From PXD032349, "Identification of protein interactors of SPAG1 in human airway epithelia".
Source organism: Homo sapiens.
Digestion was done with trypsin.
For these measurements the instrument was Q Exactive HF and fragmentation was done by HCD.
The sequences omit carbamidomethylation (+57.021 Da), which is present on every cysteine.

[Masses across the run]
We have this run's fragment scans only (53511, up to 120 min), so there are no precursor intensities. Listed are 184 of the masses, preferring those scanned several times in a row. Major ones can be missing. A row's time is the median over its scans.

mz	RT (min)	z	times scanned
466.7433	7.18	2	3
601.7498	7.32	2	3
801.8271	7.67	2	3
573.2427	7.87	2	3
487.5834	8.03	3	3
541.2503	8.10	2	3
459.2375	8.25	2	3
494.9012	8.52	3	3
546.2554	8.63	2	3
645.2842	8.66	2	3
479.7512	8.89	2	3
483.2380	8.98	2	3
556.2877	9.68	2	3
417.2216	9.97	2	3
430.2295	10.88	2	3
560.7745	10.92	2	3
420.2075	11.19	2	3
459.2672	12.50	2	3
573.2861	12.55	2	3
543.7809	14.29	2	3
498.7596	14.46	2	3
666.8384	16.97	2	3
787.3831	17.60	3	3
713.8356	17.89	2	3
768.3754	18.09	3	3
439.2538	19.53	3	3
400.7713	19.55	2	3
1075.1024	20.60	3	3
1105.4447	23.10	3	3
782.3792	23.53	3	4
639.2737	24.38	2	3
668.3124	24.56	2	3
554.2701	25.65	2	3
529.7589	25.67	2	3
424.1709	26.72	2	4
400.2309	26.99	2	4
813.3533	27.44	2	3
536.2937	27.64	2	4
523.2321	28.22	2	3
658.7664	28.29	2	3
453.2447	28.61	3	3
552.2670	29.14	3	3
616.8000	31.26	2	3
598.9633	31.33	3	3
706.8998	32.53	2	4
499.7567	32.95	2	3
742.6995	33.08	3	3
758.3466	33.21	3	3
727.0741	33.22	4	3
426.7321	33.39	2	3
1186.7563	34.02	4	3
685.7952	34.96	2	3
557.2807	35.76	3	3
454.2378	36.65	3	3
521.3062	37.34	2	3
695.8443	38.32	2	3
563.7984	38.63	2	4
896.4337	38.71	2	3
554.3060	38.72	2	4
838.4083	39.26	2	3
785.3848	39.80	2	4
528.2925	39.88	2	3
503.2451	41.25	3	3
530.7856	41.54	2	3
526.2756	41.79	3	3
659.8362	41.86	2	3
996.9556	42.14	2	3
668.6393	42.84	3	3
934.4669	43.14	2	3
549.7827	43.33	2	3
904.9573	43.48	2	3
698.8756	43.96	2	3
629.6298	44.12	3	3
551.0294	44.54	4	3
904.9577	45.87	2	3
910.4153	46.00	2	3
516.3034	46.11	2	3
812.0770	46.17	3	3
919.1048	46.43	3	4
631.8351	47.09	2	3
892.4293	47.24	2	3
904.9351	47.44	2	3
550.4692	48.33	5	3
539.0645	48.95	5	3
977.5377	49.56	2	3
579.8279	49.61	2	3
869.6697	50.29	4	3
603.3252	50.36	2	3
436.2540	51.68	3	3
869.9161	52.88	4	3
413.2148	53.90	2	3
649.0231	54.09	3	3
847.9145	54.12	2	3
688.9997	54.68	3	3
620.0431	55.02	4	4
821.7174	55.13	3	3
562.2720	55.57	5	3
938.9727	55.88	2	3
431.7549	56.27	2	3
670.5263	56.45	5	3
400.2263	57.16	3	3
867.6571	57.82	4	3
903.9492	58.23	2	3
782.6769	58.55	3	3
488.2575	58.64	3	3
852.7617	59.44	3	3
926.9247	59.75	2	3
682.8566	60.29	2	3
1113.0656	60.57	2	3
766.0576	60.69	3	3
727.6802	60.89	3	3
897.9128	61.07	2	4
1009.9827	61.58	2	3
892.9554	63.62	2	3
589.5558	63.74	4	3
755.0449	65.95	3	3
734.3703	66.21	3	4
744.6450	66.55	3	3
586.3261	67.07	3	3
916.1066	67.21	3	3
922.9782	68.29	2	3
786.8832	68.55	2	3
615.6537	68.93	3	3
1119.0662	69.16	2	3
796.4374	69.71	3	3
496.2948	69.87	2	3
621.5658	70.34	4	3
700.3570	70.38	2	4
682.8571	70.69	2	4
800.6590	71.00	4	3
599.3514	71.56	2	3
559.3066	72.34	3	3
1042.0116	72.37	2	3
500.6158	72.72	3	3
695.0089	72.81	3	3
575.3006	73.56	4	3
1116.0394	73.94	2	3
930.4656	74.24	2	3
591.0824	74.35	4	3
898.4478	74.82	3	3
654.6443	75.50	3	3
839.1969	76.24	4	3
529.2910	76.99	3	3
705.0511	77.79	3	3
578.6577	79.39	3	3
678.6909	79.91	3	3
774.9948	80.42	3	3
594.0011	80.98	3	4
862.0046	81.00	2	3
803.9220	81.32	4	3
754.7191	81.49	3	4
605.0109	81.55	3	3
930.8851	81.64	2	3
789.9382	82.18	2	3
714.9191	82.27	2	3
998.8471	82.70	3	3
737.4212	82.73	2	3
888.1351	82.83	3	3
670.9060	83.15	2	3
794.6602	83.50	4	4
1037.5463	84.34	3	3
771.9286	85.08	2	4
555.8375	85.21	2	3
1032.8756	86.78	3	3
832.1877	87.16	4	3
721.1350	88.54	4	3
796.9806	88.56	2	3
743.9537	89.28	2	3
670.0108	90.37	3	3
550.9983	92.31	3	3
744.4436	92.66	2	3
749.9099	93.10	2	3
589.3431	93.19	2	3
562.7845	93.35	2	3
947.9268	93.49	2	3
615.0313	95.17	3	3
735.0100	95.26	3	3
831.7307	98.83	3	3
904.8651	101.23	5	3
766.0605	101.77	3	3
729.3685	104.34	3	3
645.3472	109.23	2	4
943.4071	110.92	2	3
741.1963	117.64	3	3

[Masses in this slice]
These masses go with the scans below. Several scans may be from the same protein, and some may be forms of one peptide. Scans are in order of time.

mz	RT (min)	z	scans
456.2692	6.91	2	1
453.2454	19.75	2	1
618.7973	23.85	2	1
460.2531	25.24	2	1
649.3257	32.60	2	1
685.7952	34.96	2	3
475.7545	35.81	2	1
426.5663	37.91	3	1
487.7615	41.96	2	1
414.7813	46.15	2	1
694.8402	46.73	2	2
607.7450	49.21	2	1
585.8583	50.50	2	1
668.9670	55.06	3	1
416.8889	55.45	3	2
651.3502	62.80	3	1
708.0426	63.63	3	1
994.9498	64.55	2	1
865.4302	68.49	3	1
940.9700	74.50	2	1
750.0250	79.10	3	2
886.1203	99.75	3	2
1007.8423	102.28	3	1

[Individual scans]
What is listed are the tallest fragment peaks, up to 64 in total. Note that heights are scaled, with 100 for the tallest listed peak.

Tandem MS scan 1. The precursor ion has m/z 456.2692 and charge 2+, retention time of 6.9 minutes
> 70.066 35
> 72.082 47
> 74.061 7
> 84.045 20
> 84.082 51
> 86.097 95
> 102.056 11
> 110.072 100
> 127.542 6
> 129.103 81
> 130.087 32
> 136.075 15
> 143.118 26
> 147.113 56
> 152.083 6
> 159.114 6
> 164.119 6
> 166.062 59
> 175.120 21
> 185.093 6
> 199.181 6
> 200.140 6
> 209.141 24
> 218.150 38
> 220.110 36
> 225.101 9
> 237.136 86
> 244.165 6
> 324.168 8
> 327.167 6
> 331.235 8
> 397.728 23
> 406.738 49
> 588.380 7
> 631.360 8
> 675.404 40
Interpreted peaks:
  147.113 y1
  218.150 y2
  331.235 y3
  588.380 y6
  675.404 y7
  406.738 y8 2+
  237.136 b2
  324.168 b3
  129.103 y1-H2O
  130.087 y1-NH3
  200.140 y2-H2O
  397.728 y8-H2O 2+
  209.141 a2
  225.101 internal-HS
  72.082 imm V
  84.082 imm K-NH3
  86.097 imm L/I
  110.072 imm H
Shortlist:
  VHSVSALAK [very high]
From: Ubiquitin-conjugating enzyme E2 variant 3 (UEVLD, Q8IX04)

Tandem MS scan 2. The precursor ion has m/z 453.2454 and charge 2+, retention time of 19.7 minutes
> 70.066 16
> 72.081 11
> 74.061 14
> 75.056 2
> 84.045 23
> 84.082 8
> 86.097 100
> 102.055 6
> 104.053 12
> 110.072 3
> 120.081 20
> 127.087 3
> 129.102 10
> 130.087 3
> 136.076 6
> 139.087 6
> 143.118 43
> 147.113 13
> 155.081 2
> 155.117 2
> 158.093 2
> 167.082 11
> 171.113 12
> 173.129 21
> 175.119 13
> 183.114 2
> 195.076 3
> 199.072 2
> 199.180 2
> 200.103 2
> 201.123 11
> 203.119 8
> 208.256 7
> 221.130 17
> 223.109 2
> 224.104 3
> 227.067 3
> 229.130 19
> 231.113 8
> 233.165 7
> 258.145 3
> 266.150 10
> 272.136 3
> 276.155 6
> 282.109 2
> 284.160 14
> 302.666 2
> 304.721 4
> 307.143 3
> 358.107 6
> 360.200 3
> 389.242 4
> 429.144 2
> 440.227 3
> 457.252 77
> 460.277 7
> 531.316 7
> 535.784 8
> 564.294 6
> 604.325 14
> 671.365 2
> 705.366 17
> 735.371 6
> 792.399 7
Interpreted peaks:
  175.119 y1
  360.200 y3
  457.252 y4
  229.130 y4 2+
  604.325 y5
  302.666 y5 2+
  705.366 y6
  792.399 y7
  201.123 b2
  158.093 y1-NH3
  272.136 y2-NH3
  440.227 y4-NH3
  183.114 b2-H2O
  284.160 b3-H2O
  173.129 a2
  70.066 imm P
  74.061 imm T
  86.097 imm L/I
  120.081 imm F
Shortlist:
  LSTFPANR [very high]
From: Ubiquitin-conjugating enzyme E2 variant 3 (UEVLD, Q8IX04)

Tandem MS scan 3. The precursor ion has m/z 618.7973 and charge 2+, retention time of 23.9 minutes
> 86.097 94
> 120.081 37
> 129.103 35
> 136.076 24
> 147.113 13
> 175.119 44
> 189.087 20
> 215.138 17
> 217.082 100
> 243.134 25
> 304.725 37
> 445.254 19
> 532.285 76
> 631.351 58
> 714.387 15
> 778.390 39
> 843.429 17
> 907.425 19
Interpreted peaks:
  175.119 y1
  445.254 y4
  532.285 y5
  631.351 y6
  778.390 y7
  907.425 y8
  217.082 b2
  714.387 y7-CH4SO
  843.429 y8-CH4SO
  189.087 a2
  215.138 internal-EL-CO
  243.134 internal-EL
  86.097 imm L/I
Shortlist:
  SELEM[Oxidation]VSGNVR [very high]
From: Target of Myb1 membrane trafficking protein (TOM1, O60784)

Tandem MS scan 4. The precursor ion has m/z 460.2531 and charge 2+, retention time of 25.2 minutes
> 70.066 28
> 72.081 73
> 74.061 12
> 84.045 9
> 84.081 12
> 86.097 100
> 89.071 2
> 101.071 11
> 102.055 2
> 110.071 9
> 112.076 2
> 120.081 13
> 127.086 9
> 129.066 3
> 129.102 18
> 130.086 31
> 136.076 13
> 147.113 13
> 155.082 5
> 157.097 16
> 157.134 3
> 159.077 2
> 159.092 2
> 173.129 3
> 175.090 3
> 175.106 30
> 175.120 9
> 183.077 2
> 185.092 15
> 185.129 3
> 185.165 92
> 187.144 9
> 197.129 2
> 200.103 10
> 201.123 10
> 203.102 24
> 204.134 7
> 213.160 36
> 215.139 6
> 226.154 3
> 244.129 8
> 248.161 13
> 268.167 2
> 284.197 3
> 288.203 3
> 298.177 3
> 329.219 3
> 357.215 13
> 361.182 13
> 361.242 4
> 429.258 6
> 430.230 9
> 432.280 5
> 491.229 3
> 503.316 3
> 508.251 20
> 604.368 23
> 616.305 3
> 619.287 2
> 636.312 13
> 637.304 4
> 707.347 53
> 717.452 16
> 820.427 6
Interpreted peaks:
  175.120 y1
  361.182 y3
  508.251 y4
  636.312 y5
  707.347 y6
  820.427 y7
  213.160 b2
  284.197 b3
  491.229 y4-NH3
  619.287 y5-NH3
  185.165 a2
  157.134 internal-LA-CO
  185.129 internal-LA
  200.103 internal-AQ
  72.081 imm V
  84.045 imm E-H2O
  86.097 imm L/I
  101.071 imm Q
  102.055 imm E
  120.081 imm F
Shortlist:
  VLAQFGER [very high]
From: Nischarin (NISCH, Q9Y2I1)

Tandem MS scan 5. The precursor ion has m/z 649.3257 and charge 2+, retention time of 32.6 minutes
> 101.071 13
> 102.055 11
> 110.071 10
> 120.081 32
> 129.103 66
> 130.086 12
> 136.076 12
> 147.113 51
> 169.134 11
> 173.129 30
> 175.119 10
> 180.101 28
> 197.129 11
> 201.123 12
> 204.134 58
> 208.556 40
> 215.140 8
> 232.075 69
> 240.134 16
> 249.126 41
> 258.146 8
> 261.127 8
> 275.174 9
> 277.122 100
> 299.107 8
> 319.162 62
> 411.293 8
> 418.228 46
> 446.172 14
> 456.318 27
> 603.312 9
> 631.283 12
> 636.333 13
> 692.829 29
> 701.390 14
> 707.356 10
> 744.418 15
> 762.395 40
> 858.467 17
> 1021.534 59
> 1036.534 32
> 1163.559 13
Interpreted peaks:
  147.113 y1
  204.134 y2
  275.174 y3
  1021.534 y10
  277.122 b2
  129.103 y1-H2O
  130.086 y1-NH3
  258.146 y3-NH3
  102.055 a1
  249.126 a2
  120.081 imm F
Shortlist:
  EFIGNM[Oxidation]ITTAGK [low]
From: Piezo-type mechanosensitive ion channel component 2 (PIEZO2, Q9H5I5), if the peptide is right

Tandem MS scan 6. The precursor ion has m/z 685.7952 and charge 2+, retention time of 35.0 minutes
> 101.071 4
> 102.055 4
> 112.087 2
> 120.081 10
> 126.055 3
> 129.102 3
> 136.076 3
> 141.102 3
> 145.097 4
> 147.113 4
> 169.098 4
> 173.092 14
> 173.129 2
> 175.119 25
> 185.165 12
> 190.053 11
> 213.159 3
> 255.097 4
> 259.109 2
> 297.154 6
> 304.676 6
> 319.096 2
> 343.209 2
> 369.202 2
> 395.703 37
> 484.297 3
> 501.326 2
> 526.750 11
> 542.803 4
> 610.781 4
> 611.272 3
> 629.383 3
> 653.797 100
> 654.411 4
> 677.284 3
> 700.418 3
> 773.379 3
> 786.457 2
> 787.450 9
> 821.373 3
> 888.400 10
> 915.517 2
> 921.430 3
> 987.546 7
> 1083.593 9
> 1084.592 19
Interpreted peaks:
  175.119 y1
  501.326 y4
  395.703 y6 2+
  526.750 y8 2+
  190.053 b1
  319.096 b2
  484.297 y4-NH3
  773.379 y6-NH3
  888.400 y7-NH3
  255.097 b2-CH4SO
  653.797 prec-CH4SO 2+
  677.284 prec-NH3 2+
  102.055 imm E
  112.087 imm R-NH3
  120.081 imm F
Shortlist:
  [Acetyl]-M[Oxidation]EFDCEGLRR [very high]
From: Ubiquitin-conjugating enzyme E2 variant 3 (UEVLD, Q8IX04)

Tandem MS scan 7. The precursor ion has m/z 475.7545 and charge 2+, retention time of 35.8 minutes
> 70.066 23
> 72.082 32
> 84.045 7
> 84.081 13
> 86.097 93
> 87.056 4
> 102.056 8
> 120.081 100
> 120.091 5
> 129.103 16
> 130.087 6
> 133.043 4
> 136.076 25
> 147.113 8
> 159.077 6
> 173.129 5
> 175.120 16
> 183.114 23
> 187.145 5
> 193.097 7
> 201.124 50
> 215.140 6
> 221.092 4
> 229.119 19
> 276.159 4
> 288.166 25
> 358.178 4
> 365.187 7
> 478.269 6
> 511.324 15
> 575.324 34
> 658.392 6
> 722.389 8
Interpreted peaks:
  147.113 y1
  365.187 y3
  478.269 y4
  575.324 y5
  288.166 y5 2+
  722.389 y6
  229.119 b2
  129.103 y1-H2O
  130.087 y1-NH3
  511.324 y5-CH4SO
  658.392 y6-CH4SO
  358.178 b3-H2O
  102.056 a1
  201.124 a2
  70.066 imm P
  72.082 imm V
  84.045 imm E-H2O
  84.081 imm K-NH3
  86.097 imm L/I
  120.081 imm F
Shortlist:
  EVFPIM[Oxidation]AK [very high]
From: Mannose-1-phosphate guanylyltransferase catalytic subunit beta (GMPPB, Q9Y5P6)

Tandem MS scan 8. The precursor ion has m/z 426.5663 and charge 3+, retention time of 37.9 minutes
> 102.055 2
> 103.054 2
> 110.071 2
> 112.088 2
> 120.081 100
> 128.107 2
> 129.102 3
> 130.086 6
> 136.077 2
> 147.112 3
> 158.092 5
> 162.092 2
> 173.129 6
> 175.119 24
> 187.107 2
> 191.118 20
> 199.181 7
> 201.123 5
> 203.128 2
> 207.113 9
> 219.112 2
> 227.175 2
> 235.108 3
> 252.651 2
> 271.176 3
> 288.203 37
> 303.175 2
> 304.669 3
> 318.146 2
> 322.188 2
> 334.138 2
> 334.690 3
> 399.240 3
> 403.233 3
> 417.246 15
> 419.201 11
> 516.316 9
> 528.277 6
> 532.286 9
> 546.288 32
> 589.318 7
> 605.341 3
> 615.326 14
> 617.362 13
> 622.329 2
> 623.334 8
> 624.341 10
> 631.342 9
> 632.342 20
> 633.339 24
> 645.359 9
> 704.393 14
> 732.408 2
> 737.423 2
Interpreted peaks:
  175.119 y1
  288.203 y2
  417.246 y3
  546.288 y4
  645.359 y5
  419.201 b3
  532.286 b4
  633.339 b5
  732.408 b6
  158.092 y1-NH3
  271.176 y2-NH3
  399.240 y3-H2O
  528.277 y4-H2O
  615.326 b5-H2O
  605.341 a5
  173.129 internal-TV-CO
  201.123 internal-TV
  102.055 imm E
  112.088 imm R-NH3
  120.081 imm F
Shortlist:
  FRDLTVEELR [very high]
From: Ubiquitin-conjugating enzyme E2 variant 3 (UEVLD, Q8IX04)

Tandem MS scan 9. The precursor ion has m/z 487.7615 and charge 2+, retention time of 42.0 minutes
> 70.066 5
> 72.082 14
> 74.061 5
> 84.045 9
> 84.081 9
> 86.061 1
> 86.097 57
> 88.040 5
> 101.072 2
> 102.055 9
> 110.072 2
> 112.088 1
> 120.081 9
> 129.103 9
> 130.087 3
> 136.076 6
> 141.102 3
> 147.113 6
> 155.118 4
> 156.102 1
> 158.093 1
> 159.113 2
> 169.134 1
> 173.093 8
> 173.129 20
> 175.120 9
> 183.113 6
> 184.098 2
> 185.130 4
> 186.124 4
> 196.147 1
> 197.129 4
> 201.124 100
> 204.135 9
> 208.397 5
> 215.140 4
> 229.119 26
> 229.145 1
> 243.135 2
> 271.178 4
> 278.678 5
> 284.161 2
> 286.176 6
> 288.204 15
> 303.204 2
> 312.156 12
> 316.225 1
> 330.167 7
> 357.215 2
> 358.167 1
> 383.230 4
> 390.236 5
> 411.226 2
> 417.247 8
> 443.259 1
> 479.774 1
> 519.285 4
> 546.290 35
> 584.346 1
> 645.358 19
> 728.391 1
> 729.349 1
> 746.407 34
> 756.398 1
Compared with scan 8, this peptide measures about 303.17 Da lighter. Shared peaks include scan 8's y1, y2, y3, y4 and y5. Shifted by that mass: scan 8's b4 to 229.119 (b2 here), b5 to 330.167 (b3 here).
Interpreted peaks:
  175.120 y1
  288.204 y2
  417.247 y3
  546.290 y4
  645.358 y5
  746.407 y6
  229.119 b2
  330.167 b3
  158.093 y1-NH3
  271.178 y2-NH3
  728.391 y6-H2O
  312.156 b3-H2O
  411.226 b4-H2O
  88.040 a1
  201.124 a2
  197.129 internal-LT-H2O
  215.140 internal-LT
  243.135 internal-EL
  72.082 imm V
  74.061 imm T
  84.045 imm E-H2O
  86.097 imm L/I
  102.055 imm E
  112.088 imm R-NH3
Shortlist:
  DLTVEELR [very high]
From: Ubiquitin-conjugating enzyme E2 variant 3 (UEVLD, Q8IX04)

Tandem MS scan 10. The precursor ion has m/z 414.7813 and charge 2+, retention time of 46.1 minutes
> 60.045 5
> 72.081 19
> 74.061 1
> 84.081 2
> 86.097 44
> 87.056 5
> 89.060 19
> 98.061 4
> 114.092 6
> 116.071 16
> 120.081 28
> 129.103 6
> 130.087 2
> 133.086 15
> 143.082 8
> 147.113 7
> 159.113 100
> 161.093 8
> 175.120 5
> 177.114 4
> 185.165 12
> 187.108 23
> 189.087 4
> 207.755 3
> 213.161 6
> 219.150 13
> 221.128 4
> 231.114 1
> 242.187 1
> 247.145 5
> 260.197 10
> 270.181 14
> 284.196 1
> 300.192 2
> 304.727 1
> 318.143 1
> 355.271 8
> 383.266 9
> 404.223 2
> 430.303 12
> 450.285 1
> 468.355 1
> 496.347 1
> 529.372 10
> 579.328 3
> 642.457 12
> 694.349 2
Interpreted peaks:
  147.113 y1
  260.197 y2
  430.303 y4
  529.372 y5
  642.457 y6
  187.108 b2
  300.192 b3
  129.103 y1-H2O
  130.087 y1-NH3
  242.187 y2-H2O
  355.271 y3-H2O
  60.045 a1
  159.113 a2
  185.165 internal-VI-CO
  213.161 internal-VI
  270.181 internal-IVG
  284.196 internal-GLI
  383.266 internal-IVGL
  72.081 imm V
  84.081 imm K-NH3
  86.097 imm L/I
Shortlist:
  SVIVGLIK [very high]
From: Ubiquitin-conjugating enzyme E2 variant 3 (UEVLD, Q8IX04)

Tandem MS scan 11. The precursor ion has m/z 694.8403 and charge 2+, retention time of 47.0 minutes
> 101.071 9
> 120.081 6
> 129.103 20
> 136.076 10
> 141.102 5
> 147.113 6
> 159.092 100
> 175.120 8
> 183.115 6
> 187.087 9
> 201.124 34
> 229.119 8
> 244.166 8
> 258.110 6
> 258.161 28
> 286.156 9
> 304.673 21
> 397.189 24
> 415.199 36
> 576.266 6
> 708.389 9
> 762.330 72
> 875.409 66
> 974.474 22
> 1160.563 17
Interpreted peaks:
  147.113 y1
  576.266 y5
  762.330 y7
  875.409 y8
  974.474 y9
  1160.563 y10
  229.119 b2
  415.199 b3
  129.103 y1-H2O
  397.189 b3-H2O
  201.124 a2
  258.110 internal-EQ
  258.161 internal-VW-CO
  286.156 internal-VW
  101.071 imm Q
  159.092 imm W
Shortlist:
  EVWVIGEQGEDK [very high]
From: Ubiquitin-conjugating enzyme E2 variant 3 (UEVLD, Q8IX04)

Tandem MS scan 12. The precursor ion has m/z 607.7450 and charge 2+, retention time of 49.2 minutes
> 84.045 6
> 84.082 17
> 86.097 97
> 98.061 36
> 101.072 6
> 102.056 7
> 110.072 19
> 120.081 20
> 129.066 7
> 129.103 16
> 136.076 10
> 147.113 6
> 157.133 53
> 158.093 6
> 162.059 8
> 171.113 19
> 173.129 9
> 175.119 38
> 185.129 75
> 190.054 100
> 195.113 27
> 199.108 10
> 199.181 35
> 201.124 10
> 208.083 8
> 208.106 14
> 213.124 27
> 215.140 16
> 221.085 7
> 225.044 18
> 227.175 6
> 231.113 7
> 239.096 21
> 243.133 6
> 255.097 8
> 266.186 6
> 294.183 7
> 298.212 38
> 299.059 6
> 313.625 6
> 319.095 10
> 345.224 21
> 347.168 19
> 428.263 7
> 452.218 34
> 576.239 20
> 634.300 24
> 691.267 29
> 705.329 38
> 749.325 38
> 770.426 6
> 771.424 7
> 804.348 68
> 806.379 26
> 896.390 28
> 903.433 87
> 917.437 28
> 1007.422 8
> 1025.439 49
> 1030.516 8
Compared with scan 6, the neutral mass is about 156.10 Da lighter. The peaks in common include that scan's b1, b2 and y1. Shifted by that mass: that scan's y4 to 345.224 (y3 here).
Interpreted peaks:
  175.119 y1
  345.224 y3
  634.300 y5
  749.325 y6
  896.390 y7
  1025.439 y8
  190.054 b1
  319.095 b2
  158.093 y1-NH3
  1007.422 y8-H2O
  255.097 b2-CH4SO
  162.059 a1
  84.045 imm E-H2O
  86.097 imm L/I
  102.056 imm E
  120.081 imm F
Shortlist:
  [Acetyl]-M[Oxidation]EFDCEGLR [very high]
From: Ubiquitin-conjugating enzyme E2 variant 3 (UEVLD, Q8IX04)
Probable co-eluting peptide: AILILDNDGDR, charge 2, m/z 607.82; its peaks: b2 185.129, b3 298.212, y3 347.168, y5 576.239, y6 691.267, y7 804.348, y8 917.437, y9 1030.516

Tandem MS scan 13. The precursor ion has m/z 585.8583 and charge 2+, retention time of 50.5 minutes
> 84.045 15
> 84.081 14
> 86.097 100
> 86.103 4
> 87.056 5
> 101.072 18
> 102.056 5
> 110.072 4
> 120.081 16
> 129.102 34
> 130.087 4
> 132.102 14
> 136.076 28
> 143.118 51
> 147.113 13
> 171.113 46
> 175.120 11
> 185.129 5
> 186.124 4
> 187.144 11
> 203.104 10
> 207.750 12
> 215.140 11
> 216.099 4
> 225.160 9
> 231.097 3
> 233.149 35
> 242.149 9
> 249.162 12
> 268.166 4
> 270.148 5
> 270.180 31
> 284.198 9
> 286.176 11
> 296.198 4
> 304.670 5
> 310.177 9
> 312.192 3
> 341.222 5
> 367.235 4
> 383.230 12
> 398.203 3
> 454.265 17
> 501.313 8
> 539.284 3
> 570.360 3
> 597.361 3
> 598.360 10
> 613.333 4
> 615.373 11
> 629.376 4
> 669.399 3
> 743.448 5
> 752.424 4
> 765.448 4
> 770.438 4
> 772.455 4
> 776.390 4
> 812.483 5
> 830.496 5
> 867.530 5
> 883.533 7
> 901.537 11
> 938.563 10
Interpreted peaks:
  132.102 y1
  233.149 y2
  615.373 y6
  830.496 y8
  901.537 y9
  171.113 b2
  270.180 b3
  341.222 b4
  867.530 b9
  938.563 b10
  215.140 y2-H2O
  286.176 y3-H2O
  597.361 y6-H2O
  812.483 y8-H2O
  883.533 y9-H2O
  143.118 a2
  185.129 internal-LA
  284.198 internal-LVA
  312.192 internal-PTL
  383.230 internal-PTLA
  84.081 imm K-NH3
  86.097 imm L/I
Shortlist:
  GLVASKPTLATL [very high]
From: Nischarin (NISCH, Q9Y2I1)

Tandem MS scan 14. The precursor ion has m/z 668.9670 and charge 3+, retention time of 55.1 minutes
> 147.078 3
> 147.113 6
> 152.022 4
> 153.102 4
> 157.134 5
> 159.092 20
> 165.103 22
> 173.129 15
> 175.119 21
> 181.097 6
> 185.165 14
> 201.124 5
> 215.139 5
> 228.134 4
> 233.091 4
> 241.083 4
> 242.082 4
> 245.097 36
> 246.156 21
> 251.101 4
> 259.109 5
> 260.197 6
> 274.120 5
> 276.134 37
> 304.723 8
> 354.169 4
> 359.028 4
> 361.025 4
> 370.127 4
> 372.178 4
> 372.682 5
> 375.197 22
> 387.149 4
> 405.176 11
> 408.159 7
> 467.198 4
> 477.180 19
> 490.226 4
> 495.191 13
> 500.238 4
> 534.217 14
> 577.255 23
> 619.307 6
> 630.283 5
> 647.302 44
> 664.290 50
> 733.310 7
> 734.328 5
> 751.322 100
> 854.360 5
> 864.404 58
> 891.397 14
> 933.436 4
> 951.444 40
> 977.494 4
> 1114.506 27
Interpreted peaks:
  175.119 y1
  246.156 y2
  375.197 y3
  490.226 y4
  577.255 y5
  664.290 y6
  751.322 y7
  864.404 y8
  951.444 y9
  1114.506 y10
  276.134 b2
  405.176 b3
  534.217 b4
  647.302 b5
  891.397 b7
  733.310 y7-H2O
  933.436 y9-H2O
  259.109 b2-NH3
  630.283 b5-NH3
  619.307 a5
  173.129 internal-SL-CO
  201.124 internal-SL
  233.091 internal-YS-H2O
  245.097 internal-PM[Oxidation]
  251.101 internal-YS
  354.169 internal-EEL-H2O
  372.178 internal-EEL
  387.149 internal-QEE
  408.159 internal-PM[Oxidation]Y
  495.191 internal-PM[Oxidation]YS
  500.238 internal-QEEL
Shortlist:
  FQEELPM[Oxidation]YSLSSSDEAR [very high]
From: Ubiquitin-conjugating enzyme E2 variant 3 (UEVLD, Q8IX04)

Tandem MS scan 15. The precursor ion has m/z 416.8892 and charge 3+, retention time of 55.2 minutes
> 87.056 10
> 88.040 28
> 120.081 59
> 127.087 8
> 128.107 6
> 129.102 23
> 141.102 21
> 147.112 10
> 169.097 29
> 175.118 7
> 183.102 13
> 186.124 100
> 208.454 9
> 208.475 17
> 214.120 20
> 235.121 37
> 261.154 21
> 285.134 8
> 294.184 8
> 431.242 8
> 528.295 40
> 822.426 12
Interpreted peaks:
  147.112 y1
  294.184 y2
  431.242 y3
  528.295 y4
  822.426 y6
  214.120 b2
  129.102 y1-H2O
  87.056 a1
  186.124 a2
  235.121 internal-PH
  285.134 internal-HF
  120.081 imm F
Shortlist:
  NVNVFFPHFK [very high]
From: Ubiquitin-conjugating enzyme E2 variant 3 (UEVLD, Q8IX04)

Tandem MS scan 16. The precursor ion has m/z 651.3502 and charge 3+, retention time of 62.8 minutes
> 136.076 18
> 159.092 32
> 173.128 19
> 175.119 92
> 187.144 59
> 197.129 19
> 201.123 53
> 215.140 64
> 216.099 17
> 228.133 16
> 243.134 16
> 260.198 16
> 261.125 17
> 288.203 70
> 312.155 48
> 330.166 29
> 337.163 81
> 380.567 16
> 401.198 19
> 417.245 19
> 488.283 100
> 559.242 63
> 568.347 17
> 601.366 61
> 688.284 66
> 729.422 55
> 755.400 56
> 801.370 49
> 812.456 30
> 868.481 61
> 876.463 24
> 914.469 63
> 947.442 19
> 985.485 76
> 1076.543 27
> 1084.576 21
Interpreted peaks:
  175.119 y1
  559.242 y4
  688.284 y5
  801.370 y6
  914.469 y7
  985.485 y8
  1084.576 y9
  755.400 b7
  868.481 b8
Shortlist:
  KAQIEANIVALLEHCSR [very high]
From: Intraflagellar transport protein 74 homolog (IFT74, Q96LB3)
Probable co-eluting peptide: LTDLASQM[Oxidation]AEM[Oxidation]QLAELR, charge 3, m/z 651.32; its peaks: b2 215.140, y2 288.203, b3 330.166, y3 417.245, y4 488.283, y5 601.366, y6 729.422, y7 876.463, y9 1076.543

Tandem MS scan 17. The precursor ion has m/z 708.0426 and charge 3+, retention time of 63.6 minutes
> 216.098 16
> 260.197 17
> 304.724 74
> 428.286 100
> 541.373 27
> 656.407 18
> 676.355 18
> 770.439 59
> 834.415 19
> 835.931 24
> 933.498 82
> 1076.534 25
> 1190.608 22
Interpreted peaks:
  260.197 y2
  428.286 y4
  541.373 y5
  656.407 y6
  770.439 y7
  933.498 y8
  834.415 b7
  1076.534 b9
Shortlist:
  IKQM[Oxidation]TTDLEIYNDLPALK [high]
From: Intraflagellar transport protein 74 homolog (IFT74, Q96LB3)

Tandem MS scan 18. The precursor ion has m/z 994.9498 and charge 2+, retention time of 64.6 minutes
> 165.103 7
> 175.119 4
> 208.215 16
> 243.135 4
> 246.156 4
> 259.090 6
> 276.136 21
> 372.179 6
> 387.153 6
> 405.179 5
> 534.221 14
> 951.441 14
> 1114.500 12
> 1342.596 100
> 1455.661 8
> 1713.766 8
Relative to scan 14, this peptide measures about 15.99 Da lighter. Shared peaks include that scan's b2, b3, b4, y1, y2, y9 and y10.
Interpreted peaks:
  175.119 y1
  246.156 y2
  951.441 y9
  1114.500 y10
  1342.596 y12
  1455.661 y13
  1713.766 y15
  276.136 b2
  405.179 b3
  534.221 b4
  243.135 internal-EL
  259.090 internal-EE
  372.179 internal-EEL
  387.153 internal-QEE
Shortlist:
  FQEELPMYSLSSSDEAR [very high]
From: Ubiquitin-conjugating enzyme E2 variant 3 (UEVLD, Q8IX04)

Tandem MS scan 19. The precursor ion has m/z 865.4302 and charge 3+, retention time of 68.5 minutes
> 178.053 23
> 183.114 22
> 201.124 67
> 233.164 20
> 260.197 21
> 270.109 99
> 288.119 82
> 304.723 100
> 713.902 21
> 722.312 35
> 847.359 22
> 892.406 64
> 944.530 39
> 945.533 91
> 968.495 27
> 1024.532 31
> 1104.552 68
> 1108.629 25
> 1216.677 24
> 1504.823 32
Interpreted peaks:
  260.197 y2
  1504.823 y13
  1024.532 y18 2+
  1104.552 y19 2+
  288.119 b3
  270.109 b3-H2O
Shortlist:
  ASEVCLDDTVTTEKELDTVEVLK [low]
From: Nischarin (NISCH, Q9Y2I1), if the peptide is right

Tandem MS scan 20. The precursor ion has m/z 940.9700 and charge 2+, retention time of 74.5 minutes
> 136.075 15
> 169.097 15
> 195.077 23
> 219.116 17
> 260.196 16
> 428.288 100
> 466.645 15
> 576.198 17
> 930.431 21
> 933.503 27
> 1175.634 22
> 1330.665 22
Relative to scan 17, this peptide measures about 241.18 Da lighter. Shared peaks include scan 17's y2, y4 and y8.
Interpreted peaks:
  260.196 y2
  428.288 y4
  933.503 y8
  1175.634 y10
  576.198 b5-NH3
  930.431 b8-H2O
  169.097 internal-PA
  136.075 imm Y
Shortlist:
  QM[Oxidation]TTDLEIYNDLPALK [high]
From: Intraflagellar transport protein 74 homolog (IFT74, Q96LB3)

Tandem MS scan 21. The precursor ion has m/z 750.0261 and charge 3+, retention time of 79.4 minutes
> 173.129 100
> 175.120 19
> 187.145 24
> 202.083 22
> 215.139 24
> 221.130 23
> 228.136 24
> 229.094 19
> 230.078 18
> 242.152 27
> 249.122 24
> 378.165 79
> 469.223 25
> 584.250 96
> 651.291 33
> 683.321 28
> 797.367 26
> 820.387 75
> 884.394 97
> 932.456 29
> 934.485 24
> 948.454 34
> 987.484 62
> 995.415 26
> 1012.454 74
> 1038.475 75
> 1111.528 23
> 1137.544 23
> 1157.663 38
Interpreted peaks:
  175.120 y1
  469.223 y3
  584.250 y4
  683.321 y5
  797.367 y6
  884.394 y7
  1012.454 y8
  1111.528 y9
  1038.475 b10
  1137.544 b11
  948.454 y8-CH4SO
  995.415 y8-NH3
  173.129 a2
  202.083 internal-SN
  228.136 internal-VQ
Shortlist:
  SLGSSQSYLDVVQSNVDM[Oxidation]FR [high]
From: Ubiquitin-conjugating enzyme E2 variant 3 (UEVLD, Q8IX04)

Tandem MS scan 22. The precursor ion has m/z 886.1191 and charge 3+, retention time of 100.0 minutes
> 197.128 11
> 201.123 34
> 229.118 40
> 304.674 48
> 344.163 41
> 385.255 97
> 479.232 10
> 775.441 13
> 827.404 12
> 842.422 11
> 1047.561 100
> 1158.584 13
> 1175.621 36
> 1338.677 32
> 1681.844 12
Interpreted peaks:
  385.255 y3
  775.441 y6
  1047.561 y9
  1175.621 y10
  1338.677 y11
  1681.844 y14
  229.118 b2
  1158.584 y10-NH3
  201.123 a2
  197.128 internal-PV
  344.163 internal-PVM[Oxidation]
Shortlist:
  DLLNFTGTIPVM[Oxidation]YQGNTYNIPIR [high]
From: Ubiquitin-conjugating enzyme E2 variant 3 (UEVLD, Q8IX04)

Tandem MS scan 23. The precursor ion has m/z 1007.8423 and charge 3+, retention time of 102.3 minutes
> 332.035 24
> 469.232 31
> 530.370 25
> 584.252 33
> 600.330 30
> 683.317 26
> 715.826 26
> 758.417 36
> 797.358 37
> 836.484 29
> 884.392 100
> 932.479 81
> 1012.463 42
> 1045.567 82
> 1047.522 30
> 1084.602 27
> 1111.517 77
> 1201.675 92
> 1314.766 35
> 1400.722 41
Interpreted peaks:
  584.252 y4
  683.317 y5
  797.358 y6
  884.392 y7
  1012.463 y8
  1111.517 y9
  1047.522 y9-CH4SO
Shortlist:
  VVIFTVNSLGSSQSYLDVVQSNVDM[Oxidation]FR picked at isotope +1 [high]
From: Ubiquitin-conjugating enzyme E2 variant 3 (UEVLD, Q8IX04)

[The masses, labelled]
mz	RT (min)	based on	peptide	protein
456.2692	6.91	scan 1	VHSVSALAK	UEVLD
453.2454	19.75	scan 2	LSTFPANR	UEVLD
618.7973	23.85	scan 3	SELEM[Oxidation]VSGNVR	TOM1
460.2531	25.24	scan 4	VLAQFGER	NISCH
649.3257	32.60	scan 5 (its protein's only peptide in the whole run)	EFIGNM[Oxidation]ITTAGK (only a guess)	PIEZO2, if the peptide is right (rests on one peptide)
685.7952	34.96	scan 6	[Acetyl]-M[Oxidation]EFDCEGLRR	UEVLD
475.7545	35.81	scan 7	EVFPIM[Oxidation]AK	GMPPB
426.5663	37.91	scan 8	FRDLTVEELR	UEVLD
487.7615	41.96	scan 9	DLTVEELR	UEVLD
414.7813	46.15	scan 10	SVIVGLIK	UEVLD
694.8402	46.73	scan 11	EVWVIGEQGEDK	UEVLD
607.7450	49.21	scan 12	[Acetyl]-M[Oxidation]EFDCEGLR	UEVLD
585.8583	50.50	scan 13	GLVASKPTLATL	NISCH
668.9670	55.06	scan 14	FQEELPM[Oxidation]YSLSSSDEAR	UEVLD
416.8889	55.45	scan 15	NVNVFFPHFK	UEVLD
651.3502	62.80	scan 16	KAQIEANIVALLEHCSR	IFT74
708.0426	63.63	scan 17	IKQM[Oxidation]TTDLEIYNDLPALK	IFT74
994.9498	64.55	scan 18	FQEELPMYSLSSSDEAR	UEVLD
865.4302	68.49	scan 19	ASEVCLDDTVTTEKELDTVEVLK (uncertain)	NISCH, if the peptide is right
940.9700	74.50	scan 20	QM[Oxidation]TTDLEIYNDLPALK	IFT74
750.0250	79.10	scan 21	SLGSSQSYLDVVQSNVDM[Oxidation]FR	UEVLD
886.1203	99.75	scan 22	DLLNFTGTIPVM[Oxidation]YQGNTYNIPIR	UEVLD
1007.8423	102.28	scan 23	VVIFTVNSLGSSQSYLDVVQSNVDM[Oxidation]FR picked at isotope +1	UEVLD

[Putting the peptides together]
- Scans 1, 2, 6, 8, 9, 10, 11, 12, 14, 15, 18, 21, 22 and 23: 13 peptides of Ubiquitin-conjugating enzyme E2 variant 3 (UEVLD, Q8IX04). These scans cover residues 1-10, 17-36, 51-73, 122-129, 135-151, 248-274, 306-313, 342-353 and 408-416 of its 471 residues.
- Scans 4 and 13: 2 peptides of Nischarin (NISCH, Q9Y2I1). These scans cover residues 234-245 and 424-431 of its 1504 residues. Scan 19 may belong here too.
- Scans 16, 17 and 20: 3 peptides of Intraflagellar transport protein 74 homolog (IFT74, Q96LB3). These scans cover residues 386-402 and 474-491 of its 600 residues.